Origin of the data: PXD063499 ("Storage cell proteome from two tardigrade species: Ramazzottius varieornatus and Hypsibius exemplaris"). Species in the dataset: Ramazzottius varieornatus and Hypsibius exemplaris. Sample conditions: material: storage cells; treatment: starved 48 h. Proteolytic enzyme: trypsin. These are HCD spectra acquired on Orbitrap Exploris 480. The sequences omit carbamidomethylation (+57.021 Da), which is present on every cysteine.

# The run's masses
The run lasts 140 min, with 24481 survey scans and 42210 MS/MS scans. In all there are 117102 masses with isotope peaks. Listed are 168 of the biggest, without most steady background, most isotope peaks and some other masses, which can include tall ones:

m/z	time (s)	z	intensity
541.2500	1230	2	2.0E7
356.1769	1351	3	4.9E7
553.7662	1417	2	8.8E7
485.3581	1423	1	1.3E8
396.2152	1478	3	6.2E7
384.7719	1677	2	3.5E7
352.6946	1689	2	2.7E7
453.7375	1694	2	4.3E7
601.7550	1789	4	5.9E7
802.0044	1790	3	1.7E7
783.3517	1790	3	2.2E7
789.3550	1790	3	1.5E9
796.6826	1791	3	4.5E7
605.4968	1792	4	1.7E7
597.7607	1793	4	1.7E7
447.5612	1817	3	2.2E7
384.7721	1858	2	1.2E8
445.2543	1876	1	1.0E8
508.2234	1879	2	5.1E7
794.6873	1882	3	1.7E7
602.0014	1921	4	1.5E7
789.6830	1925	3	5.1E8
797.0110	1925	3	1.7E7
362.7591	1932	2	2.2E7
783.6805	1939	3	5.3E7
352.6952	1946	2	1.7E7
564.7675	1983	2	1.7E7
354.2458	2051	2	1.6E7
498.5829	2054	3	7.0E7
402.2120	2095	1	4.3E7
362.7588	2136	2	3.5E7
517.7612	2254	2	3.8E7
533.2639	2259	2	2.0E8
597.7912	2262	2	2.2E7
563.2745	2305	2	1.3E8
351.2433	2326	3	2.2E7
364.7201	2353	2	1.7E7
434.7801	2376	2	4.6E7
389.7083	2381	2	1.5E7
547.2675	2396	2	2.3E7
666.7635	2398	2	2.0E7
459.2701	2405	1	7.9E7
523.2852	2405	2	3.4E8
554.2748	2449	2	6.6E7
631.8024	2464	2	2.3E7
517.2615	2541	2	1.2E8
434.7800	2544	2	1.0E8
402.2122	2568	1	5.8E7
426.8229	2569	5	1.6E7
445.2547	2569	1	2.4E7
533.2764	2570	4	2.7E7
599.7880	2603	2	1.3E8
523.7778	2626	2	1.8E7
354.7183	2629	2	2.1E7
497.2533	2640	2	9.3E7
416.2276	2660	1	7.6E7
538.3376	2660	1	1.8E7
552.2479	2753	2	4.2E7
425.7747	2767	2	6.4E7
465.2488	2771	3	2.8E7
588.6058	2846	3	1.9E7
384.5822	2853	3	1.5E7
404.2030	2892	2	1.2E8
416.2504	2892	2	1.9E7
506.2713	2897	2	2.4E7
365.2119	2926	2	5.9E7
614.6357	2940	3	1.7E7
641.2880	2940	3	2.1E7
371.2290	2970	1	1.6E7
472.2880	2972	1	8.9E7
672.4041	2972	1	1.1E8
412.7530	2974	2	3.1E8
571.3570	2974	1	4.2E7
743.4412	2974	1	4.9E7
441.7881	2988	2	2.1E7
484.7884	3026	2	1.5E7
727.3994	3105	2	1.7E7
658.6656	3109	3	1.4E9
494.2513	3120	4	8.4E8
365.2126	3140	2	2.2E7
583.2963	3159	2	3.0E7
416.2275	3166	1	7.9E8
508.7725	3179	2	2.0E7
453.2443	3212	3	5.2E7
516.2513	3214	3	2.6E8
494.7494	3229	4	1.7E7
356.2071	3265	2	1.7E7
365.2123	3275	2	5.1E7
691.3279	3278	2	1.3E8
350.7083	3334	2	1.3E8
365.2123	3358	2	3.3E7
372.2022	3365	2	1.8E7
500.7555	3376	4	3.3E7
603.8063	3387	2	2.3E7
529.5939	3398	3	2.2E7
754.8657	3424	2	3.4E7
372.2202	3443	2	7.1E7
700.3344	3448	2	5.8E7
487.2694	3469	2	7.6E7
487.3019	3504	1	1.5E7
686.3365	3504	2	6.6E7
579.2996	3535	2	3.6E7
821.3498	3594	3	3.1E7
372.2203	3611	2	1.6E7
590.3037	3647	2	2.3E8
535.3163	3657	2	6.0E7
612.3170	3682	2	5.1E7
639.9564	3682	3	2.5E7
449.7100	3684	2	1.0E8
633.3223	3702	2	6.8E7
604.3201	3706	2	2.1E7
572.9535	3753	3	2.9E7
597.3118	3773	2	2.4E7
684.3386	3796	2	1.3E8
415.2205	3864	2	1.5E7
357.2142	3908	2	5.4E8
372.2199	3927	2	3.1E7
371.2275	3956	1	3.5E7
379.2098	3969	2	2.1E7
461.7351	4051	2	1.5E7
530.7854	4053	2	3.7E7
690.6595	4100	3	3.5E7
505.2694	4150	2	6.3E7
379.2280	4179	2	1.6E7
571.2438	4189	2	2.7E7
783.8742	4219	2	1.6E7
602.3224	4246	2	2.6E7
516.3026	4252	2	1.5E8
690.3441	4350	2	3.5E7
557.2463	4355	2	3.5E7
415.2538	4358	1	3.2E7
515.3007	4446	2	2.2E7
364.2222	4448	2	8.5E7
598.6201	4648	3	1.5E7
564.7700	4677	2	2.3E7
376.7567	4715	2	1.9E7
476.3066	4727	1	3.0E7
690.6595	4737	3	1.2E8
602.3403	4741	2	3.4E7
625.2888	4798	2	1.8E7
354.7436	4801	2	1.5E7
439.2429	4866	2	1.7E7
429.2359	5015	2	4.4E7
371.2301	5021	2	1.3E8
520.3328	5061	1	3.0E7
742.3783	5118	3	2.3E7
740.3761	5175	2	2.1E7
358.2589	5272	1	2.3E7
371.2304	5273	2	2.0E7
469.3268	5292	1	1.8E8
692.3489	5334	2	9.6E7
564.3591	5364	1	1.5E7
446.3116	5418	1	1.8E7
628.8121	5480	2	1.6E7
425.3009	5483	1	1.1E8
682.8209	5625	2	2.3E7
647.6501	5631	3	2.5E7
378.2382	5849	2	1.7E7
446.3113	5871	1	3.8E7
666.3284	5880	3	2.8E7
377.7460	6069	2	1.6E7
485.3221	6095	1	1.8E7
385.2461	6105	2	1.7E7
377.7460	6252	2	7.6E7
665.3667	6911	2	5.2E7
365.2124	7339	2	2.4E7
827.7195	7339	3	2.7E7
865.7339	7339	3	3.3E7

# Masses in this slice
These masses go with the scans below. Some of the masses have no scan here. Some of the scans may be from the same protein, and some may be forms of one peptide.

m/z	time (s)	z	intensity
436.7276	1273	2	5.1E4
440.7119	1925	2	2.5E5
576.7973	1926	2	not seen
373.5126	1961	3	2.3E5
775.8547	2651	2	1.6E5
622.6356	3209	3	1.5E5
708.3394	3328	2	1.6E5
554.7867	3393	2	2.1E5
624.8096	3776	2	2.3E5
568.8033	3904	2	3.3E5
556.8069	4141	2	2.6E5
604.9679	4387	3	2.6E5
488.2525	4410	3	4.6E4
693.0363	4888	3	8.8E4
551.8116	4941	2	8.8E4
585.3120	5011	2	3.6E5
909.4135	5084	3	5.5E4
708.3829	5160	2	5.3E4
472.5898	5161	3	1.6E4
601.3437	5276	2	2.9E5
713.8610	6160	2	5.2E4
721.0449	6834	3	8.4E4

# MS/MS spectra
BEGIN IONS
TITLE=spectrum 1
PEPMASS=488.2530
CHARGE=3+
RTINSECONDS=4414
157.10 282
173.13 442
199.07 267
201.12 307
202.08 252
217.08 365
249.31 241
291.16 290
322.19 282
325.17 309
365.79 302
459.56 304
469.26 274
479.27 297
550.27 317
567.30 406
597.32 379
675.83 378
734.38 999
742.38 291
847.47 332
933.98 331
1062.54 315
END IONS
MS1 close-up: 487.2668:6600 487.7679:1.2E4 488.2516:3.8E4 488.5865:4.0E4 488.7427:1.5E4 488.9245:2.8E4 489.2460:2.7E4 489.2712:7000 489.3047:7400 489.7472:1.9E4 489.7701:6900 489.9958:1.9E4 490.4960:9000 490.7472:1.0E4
Fragment ions: 734.38 y_5 | 173.13 a_2 | 567.30 y_9^2 | 597.32 y_4 | 217.08 int SE | 847.47 y_6 | 1062.54 y_8 | 201.12 b_2 | 322.19 y_2 | 469.26 y_3 | 199.07 int SE-18
Hits:
#1 LSEANTLHQFFR, 99%

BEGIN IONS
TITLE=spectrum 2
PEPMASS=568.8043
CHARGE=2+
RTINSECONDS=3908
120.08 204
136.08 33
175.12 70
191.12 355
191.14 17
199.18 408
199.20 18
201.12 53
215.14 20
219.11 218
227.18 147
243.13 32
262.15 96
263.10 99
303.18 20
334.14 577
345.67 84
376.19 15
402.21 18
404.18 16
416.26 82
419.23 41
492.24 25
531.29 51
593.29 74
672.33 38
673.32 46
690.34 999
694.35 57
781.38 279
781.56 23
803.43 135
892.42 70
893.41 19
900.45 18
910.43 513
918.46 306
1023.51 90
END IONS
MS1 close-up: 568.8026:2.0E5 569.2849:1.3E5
Fragment ions: 910.43 y_7 | 199.18 a_2 | 781.38 y_6 | 227.18 b_2 | 1023.51 y_8 | 416.26 y_3 | 892.42 y_7-18 | 175.12 y_1 | 694.35 y_5 | 531.29 y_4 | 136.08 Y immonium | 303.18 y_2
Hits:
#1 LLESYDLQR, 99%
Likely interfering peptide: AFDLPTTESR (2+, m/z 568.78): 219.11 b_2 | 262.15 y_2 | 334.14 b_3 | 492.24 y_4 | 593.29 y_5 | 690.34 y_6 | 803.43 y_7 | 918.46 y_8

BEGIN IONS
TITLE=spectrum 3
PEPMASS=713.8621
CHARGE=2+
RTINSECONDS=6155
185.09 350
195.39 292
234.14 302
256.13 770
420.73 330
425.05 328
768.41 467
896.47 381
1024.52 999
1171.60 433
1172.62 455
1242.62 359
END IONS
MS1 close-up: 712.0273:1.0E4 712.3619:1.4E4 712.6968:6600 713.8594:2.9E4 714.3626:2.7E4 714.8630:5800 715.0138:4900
Fragment ions: 1024.52 y_8 | 256.13 b_3 | 768.41 y_6 | 1171.60 y_9 | 896.47 y_7 | 1242.62 y_10 | 185.09 b_2
Hits:
#1 SPAFQQFELFGR, 90%

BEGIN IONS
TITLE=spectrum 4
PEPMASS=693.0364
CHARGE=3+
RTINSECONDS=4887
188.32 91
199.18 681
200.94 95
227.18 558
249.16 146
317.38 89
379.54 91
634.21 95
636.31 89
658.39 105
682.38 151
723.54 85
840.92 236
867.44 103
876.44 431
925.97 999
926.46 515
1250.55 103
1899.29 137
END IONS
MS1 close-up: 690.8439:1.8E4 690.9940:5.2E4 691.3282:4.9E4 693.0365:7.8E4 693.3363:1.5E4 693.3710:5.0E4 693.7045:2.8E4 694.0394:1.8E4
Fragment ions: 925.97 y_17^2 | 199.18 a_2 | 227.18 b_2 | 876.44 y_16^2 | 840.92 y_15^2 | 682.38 y_12^2 | 658.39 y_6 | 867.44 y_16-18^2
Hits:
#1 LLVASDDYGRDLTGVQNLK, 90%

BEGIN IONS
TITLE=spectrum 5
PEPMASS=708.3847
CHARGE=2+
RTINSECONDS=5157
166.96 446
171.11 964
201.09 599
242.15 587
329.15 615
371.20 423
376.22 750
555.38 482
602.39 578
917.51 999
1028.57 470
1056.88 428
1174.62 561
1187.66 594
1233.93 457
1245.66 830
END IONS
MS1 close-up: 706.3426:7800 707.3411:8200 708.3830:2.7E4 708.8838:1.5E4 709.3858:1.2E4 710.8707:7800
Fragment ions: 917.51 y_7 | 171.11 b_2 | 1245.66 y_10 | 376.22 y_3 | 329.15 int AEQ | 201.09 int AE | 242.15 b_3 | 602.39 y_5 | 1174.62 y_9 | 371.20 b_4
Hits:
#1 AVAEQWELLTQK, 90%

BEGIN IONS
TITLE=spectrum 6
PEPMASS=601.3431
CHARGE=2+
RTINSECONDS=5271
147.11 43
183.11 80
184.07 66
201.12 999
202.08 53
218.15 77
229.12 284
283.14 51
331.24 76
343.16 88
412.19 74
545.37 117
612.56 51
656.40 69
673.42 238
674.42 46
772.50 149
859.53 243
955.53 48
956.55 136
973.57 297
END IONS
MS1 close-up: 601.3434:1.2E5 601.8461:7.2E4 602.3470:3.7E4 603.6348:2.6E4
Fragment ions: 201.12 a_2 | 973.57 y_9 | 229.12 b_2 | 859.53 y_8 | 673.42 y_6 | 772.50 y_7 | 956.55 y_9-17 | 545.37 y_5 | 343.16 b_3 | 218.15 y_2 | 331.24 y_3 | 412.19 b_4-18 | 656.40 y_6-17 | 184.07 int NS-18 | 202.08 int NS | 147.11 y_1
Hits:
#1 DLNSVQTLLAK, 99%

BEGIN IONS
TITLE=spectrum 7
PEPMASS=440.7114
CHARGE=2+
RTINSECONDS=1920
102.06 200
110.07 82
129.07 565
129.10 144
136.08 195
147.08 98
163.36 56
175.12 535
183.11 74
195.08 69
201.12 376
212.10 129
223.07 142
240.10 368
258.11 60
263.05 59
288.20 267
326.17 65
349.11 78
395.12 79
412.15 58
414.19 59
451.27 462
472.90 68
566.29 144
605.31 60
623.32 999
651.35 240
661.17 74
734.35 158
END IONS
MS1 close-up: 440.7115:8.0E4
Fragment ions: 623.32 y_5 | 175.12 y_1 | 451.27 y_3 | 240.10 b_2-18 | 288.20 y_2 | 102.06 a_1 | 136.08 Y immonium | 734.35 y_6-17 | 566.29 y_4 | 605.31 y_5-18 | 258.11 b_2 | 412.15 b_4-18
Hits:
#1 EQGDYIR, 95%

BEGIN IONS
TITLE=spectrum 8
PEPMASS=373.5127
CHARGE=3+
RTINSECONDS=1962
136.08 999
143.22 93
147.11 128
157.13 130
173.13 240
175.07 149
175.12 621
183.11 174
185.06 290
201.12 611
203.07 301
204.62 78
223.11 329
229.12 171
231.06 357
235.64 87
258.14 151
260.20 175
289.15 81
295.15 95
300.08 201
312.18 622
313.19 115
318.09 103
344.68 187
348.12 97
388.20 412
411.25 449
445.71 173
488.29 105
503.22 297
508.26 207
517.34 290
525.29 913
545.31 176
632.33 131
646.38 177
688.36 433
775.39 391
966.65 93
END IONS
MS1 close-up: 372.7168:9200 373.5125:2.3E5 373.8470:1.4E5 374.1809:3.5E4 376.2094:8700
Fragment ions: 136.08 Y immonium | 525.29 y_4 | 312.18 y_2 | 175.12 y_1 | 201.12 a_2 | 411.25 y_3 | 688.36 y_5 | 388.20 y_6^2 | 775.39 y_6 | 231.06 int DD | 203.07 int DS | 503.22 y_8^2 | 185.06 int DS-18 | 508.26 y_4-17 | 300.08 int DDS-18 | 344.68 y_5^2 | 445.71 y_7^2 | 229.12 b_2 | 175.07 int DS-28 | 318.09 int DDS | 295.15 y_2-17
Hits:
#1 LDDSYNVHR, 99%

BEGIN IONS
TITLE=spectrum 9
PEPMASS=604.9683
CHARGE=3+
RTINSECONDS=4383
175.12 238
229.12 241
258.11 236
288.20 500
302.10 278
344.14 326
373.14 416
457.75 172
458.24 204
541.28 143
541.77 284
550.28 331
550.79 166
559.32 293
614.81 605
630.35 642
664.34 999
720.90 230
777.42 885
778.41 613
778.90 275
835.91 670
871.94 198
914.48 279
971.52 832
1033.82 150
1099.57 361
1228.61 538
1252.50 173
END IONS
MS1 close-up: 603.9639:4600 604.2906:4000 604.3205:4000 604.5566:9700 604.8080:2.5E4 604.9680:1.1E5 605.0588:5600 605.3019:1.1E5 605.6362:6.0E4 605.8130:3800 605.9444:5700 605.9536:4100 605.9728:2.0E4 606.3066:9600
Fragment ions: 664.34 y_12^2 | 777.42 y_7 | 971.52 y_9 | 835.91 y_15^2 | 630.35 y_6 | 614.81 y_11^2 | 1228.61 y_11 | 288.20 y_2 | 373.14 b_4 | 1099.57 y_10 | 550.28 y_10^2 | 344.14 int DDL | 559.32 y_5 | 541.77 y_10-17^2 | 914.48 y_8 | 302.10 int ADD | 229.12 int DL | 175.12 y_1 | 258.11 b_3 | 720.90 y_13^2 | 457.75 y_8^2 | 541.28 y_10-18^2
Hits:
#1 AADDLVEQGHFAAAEIR, 99%

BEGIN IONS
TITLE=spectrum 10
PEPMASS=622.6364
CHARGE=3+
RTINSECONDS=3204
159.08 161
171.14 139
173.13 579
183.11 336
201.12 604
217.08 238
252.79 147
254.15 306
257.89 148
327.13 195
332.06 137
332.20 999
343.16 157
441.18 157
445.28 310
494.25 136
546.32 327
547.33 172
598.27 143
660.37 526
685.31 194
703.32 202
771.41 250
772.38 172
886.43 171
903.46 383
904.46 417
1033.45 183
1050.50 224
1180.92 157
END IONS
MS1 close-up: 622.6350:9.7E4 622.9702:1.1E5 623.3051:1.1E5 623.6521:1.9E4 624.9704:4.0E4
Fragment ions: 332.20 y_3 | 201.12 b_2 | 173.13 a_2 | 660.37 y_6 | 903.46 y_8 | 183.11 b_2-18 | 546.32 y_5 | 445.28 y_4 | 254.15 b_3-18 | 771.41 y_7-17 | 217.08 int SE | 1050.50 y_9 | 703.32 b_7 | 685.31 b_7-18 | 1033.45 y_9-17 | 886.43 y_8-17 | 159.08 int SA | 598.27 b_6-18
Hits:
#1 LSASEQSLM(+15.99)DQNTINAK, 99%

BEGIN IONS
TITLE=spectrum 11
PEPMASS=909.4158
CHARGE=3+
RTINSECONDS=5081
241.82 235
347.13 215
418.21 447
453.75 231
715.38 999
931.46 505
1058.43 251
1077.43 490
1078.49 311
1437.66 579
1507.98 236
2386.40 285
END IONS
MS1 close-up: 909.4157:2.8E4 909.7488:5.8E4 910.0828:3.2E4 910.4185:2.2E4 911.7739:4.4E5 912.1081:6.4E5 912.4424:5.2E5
Fragment ions: 715.38 y_6 | 1437.66 y_13 | 931.46 y_8 | 1077.43 b_10 | 418.21 y_3
Hits:
#1 VTDM(+15.99)NAQADDLVSSGQFDTPSIQDR, 60%

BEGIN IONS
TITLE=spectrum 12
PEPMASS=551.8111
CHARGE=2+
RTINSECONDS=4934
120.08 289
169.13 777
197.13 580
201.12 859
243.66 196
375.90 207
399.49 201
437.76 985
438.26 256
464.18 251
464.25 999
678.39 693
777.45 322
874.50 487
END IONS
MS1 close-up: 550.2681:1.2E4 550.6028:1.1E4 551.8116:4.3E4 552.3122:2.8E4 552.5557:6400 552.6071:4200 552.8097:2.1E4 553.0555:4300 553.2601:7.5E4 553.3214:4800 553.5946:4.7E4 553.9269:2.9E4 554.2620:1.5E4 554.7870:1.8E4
Fragment ions: 464.25 y_4 | 437.76 y_8^2 | 201.12 a_2 | 169.13 int PV-28 | 678.39 y_6 | 197.13 int PV | 874.50 y_8 | 777.45 y_7
Hits:
#1 DIPVTLPYGK, 90%

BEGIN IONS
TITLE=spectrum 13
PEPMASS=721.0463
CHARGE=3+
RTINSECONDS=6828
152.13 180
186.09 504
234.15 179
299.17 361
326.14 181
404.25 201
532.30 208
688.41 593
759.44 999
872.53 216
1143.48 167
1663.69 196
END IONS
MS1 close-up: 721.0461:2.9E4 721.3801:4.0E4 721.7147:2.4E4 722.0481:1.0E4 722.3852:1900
Fragment ions: 759.44 y_8 | 688.41 y_7 | 186.09 b_2 | 299.17 b_3 | 872.53 y_9 | 532.30 y_5 | 404.25 y_4 | 234.15 y_2
Hits:
#1 ANLLQVDDFGDTIAGVQGLSK, 90%

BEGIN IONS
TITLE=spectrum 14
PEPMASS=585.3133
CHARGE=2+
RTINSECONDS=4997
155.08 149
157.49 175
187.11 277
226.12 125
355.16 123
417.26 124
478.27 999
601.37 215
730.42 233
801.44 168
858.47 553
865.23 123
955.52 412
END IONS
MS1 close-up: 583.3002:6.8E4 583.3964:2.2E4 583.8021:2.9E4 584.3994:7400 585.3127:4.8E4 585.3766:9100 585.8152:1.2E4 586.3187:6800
Fragment ions: 478.27 y_9^2 | 858.47 y_8 | 955.52 y_9 | 187.11 a_2 | 730.42 y_6 | 601.37 y_5 | 801.44 y_7 | 155.08 int PG | 226.12 int PGA | 355.16 int PGAE
Hits:
#1 DVPGAEALLER, 99%

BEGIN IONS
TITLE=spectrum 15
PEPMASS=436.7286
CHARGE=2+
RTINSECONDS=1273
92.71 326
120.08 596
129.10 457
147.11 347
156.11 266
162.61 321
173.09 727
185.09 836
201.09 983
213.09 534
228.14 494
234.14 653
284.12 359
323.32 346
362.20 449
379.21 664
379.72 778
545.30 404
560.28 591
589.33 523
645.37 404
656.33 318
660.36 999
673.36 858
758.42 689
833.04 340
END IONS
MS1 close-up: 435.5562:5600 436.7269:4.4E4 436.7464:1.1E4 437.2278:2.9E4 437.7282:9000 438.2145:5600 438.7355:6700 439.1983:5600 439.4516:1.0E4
Fragment ions: 660.36 y_6 | 185.09 a_2 | 379.21 y_7^2 | 234.14 y_2 | 213.09 b_2 | 589.33 y_5 | 129.10 y_1-18 | 362.20 y_3 | 284.12 b_3 | 147.11 y_1
Hits:
#1 DPANIQSK, 99%

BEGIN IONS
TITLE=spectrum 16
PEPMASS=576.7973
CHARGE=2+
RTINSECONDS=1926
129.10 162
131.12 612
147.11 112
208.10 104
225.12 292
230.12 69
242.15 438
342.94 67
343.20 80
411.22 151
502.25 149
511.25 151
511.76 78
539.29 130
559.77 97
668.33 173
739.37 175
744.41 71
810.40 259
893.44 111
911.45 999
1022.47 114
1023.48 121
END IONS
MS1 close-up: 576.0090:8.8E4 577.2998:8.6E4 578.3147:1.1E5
Fragment ions: 911.45 y_8 | 242.15 b_2 | 225.12 b_2-17 | 810.40 y_7 | 739.37 y_6 | 668.33 y_5 | 129.10 y_1-18 | 511.25 y_9-18^2 | 411.22 y_3 | 539.29 y_4 | 1023.48 y_9-17 13C | 1022.47 y_9-17 | 147.11 y_1 | 893.44 y_8-18 | 343.20 b_3 | 230.12 int QT
Hits:
#1 LQTAAEQTYK, 99%

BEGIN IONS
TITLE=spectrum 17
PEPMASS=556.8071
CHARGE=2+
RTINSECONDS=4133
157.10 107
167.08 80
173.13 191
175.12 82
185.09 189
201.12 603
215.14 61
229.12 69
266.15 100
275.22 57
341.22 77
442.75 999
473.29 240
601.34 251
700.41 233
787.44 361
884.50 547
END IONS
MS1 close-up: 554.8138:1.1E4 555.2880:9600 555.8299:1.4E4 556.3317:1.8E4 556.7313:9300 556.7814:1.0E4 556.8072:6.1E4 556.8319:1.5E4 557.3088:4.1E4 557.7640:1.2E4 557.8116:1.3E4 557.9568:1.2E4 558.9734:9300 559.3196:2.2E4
Fragment ions: 442.75 y_8^2 | 201.12 a_2 | 884.50 y_8 | 787.44 y_7 | 601.34 y_5 | 473.29 y_4 | 700.41 y_6 | 185.09 int PS | 157.10 int PS-28 | 175.12 y_1 | 167.08 int PS-18 | 229.12 b_2
Hits:
#1 DLPSVQGLQR, 99%

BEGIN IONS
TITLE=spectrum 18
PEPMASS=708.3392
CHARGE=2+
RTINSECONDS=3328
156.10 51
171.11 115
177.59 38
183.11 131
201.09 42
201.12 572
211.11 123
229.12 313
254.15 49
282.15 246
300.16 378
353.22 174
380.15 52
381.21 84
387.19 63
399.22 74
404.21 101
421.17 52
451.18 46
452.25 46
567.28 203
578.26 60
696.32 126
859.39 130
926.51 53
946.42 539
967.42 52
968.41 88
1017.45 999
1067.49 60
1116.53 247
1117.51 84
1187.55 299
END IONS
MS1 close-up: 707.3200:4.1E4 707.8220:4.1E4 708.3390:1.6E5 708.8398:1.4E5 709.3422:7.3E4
Fragment ions: 1017.45 y_8 | 201.12 a_2 | 946.42 y_7 | 300.16 b_3 | 229.12 b_2 | 1187.55 y_10 | 1116.53 y_9 | 282.15 b_3-18 | 567.28 y_4 | 859.39 y_6 | 696.32 y_5 | 211.11 b_2-18 | 171.11 int VA | 404.21 y_3 | 381.21 b_4-18 | 399.22 b_4 | 387.19 y_3-17 | 380.15 int SYE | 421.17 int EYQ | 451.18 int ASYE | 452.25 b_5-18
Hits:
#1 EVAVASYEYQEK, 99%

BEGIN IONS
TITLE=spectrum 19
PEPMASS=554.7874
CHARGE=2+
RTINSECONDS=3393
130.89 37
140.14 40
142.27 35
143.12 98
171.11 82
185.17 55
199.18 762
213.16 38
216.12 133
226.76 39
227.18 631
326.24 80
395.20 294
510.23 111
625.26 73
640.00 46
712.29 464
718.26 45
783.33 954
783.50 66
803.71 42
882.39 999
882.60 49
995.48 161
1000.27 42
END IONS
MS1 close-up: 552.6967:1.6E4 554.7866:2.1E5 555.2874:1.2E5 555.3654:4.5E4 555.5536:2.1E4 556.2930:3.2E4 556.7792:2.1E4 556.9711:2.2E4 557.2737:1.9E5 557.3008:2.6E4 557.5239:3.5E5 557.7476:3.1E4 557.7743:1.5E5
Fragment ions: 882.39 y_8 | 783.33 y_7 | 199.18 a_2 | 227.18 b_2 | 712.29 y_6 | 395.20 y_3 | 995.48 y_9 | 510.23 y_4 | 143.12 int VA-28 | 171.11 int VA | 326.24 b_3 | 625.26 y_5 | 185.17 int LV-28 | 213.16 int LV
Hits:
#1 LLVASDDYGR, 99%

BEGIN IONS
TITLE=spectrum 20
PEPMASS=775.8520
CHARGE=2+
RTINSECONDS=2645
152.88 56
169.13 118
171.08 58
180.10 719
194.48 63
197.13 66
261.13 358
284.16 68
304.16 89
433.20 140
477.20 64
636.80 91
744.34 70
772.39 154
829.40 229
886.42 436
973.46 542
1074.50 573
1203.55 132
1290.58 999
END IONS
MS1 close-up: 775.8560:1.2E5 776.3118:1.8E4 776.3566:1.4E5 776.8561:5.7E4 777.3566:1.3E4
Fragment ions: 1290.58 y_12 | 1074.50 y_10 | 973.46 y_9 | 886.42 y_8 | 261.13 b_2 | 829.40 y_7 | 772.39 y_6 | 433.20 y_3 | 1203.55 y_11 | 636.80 y_12-18^2 | 304.16 y_2 | 284.16 b_3-64 | 197.13 b_2-64 | 477.20 b_4
Hits:
#1 LM(+15.99)SETSGGPEIEER, 99%

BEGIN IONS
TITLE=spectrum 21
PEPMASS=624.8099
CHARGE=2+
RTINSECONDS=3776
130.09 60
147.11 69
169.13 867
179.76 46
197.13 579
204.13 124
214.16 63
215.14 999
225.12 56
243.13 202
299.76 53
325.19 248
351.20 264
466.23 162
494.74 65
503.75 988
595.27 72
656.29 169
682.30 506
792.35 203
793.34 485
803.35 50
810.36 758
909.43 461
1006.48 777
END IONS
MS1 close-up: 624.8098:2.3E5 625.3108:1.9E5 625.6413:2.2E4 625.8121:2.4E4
Fragment ions: 215.14 a_2 | 503.75 y_9^2 | 169.13 int PV-28 | 1006.48 y_9 | 810.36 y_7 | 197.13 int PV | 682.30 y_6 | 793.34 y_7-17 | 909.43 y_8 | 351.20 y_3 | 325.19 int PVQ | 792.35 y_7-18 | 243.13 b_2 | 656.29 int PVQSED | 466.23 y_4 | 204.13 y_2 | 595.27 y_5 | 147.11 y_1 | 494.74 y_9-18^2 | 130.09 y_1-17 | 225.12 b_2-18
Hits:
#1 ELPVQSEDFGK, 99%

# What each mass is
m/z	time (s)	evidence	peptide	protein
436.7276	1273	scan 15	DPANIQSK	Spectrin alpha chain (A0A1W0WDM2)
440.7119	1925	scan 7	EQGDYIR	Spectrin alpha chain (A0A1W0WDM2)
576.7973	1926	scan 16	LQTAAEQTYK	Spectrin alpha chain (A0A1W0WDM2)
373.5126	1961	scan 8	LDDSYNVHR	Spectrin alpha chain (A0A1W0WDM2)
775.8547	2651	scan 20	LM(+15.99)SETSGGPEIEER	Spectrin alpha chain (A0A1W0WDM2)
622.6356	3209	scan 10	LSASEQSLM(+15.99)DQNTINAK	Spectrin alpha chain (A0A1W0WDM2)
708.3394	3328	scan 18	EVAVASYEYQEK	Spectrin alpha chain (A0A1W0WDM2)
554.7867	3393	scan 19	LLVASDDYGR	Spectrin alpha chain (A0A1W0WDM2)
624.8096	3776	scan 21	ELPVQSEDFGK	Spectrin alpha chain (A0A1W0WDM2)
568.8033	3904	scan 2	LLESYDLQR	Spectrin alpha chain (A0A1W0WDM2)
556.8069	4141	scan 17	DLPSVQGLQR	Spectrin alpha chain (A0A1W0WDM2)
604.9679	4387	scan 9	AADDLVEQGHFAAAEIR	Spectrin alpha chain (A0A1W0WDM2)
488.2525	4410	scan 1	LSEANTLHQFFR	Spectrin alpha chain (A0A1W0WDM2)
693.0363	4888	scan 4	LLVASDDYGRDLTGVQNLK	Spectrin alpha chain (A0A1W0WDM2)
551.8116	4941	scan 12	DIPVTLPYGK	Spectrin alpha chain (A0A1W0WDM2)
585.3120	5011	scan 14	DVPGAEALLER	Spectrin alpha chain (A0A1W0WDM2)
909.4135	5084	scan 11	VTDM(+15.99)NAQADDLVSSGQFDTPSIQDR (uncertain)	Spectrin alpha chain (A0A1W0WDM2), if the peptide is right
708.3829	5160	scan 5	AVAEQWELLTQK	Spectrin alpha chain (A0A1W0WDM2)
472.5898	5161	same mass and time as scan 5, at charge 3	AVAEQWELLTQK	Spectrin alpha chain (A0A1W0WDM2)
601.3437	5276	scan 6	DLNSVQTLLAK	Spectrin alpha chain (A0A1W0WDM2)
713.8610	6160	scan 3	SPAFQQFELFGR	Spectrin alpha chain (A0A1W0WDM2)
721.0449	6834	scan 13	ANLLQVDDFGDTIAGVQGLSK	Spectrin alpha chain (A0A1W0WDM2)

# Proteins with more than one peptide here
- Scans 1, 2, 3, 4, 5, 6, 7, 8, 9, 10, 12, 13, 14, 15, 16, 17, 18, 19, 20 and 21: 20 peptides of Spectrin alpha chain (BV898_12494, A0A1W0WDM2). These scans cover residues 39-59, 121-129, 156-166, 610-626, 724-745, 792-808, 1043-1051, 1100-1111, 1279-1296, 1343-1354, 1468-1479, 1493-1511, 1538-1551, 1597-1617, 1714-1724 and 2137-2143 of its 2172 residues. Scan 11 may belong here too.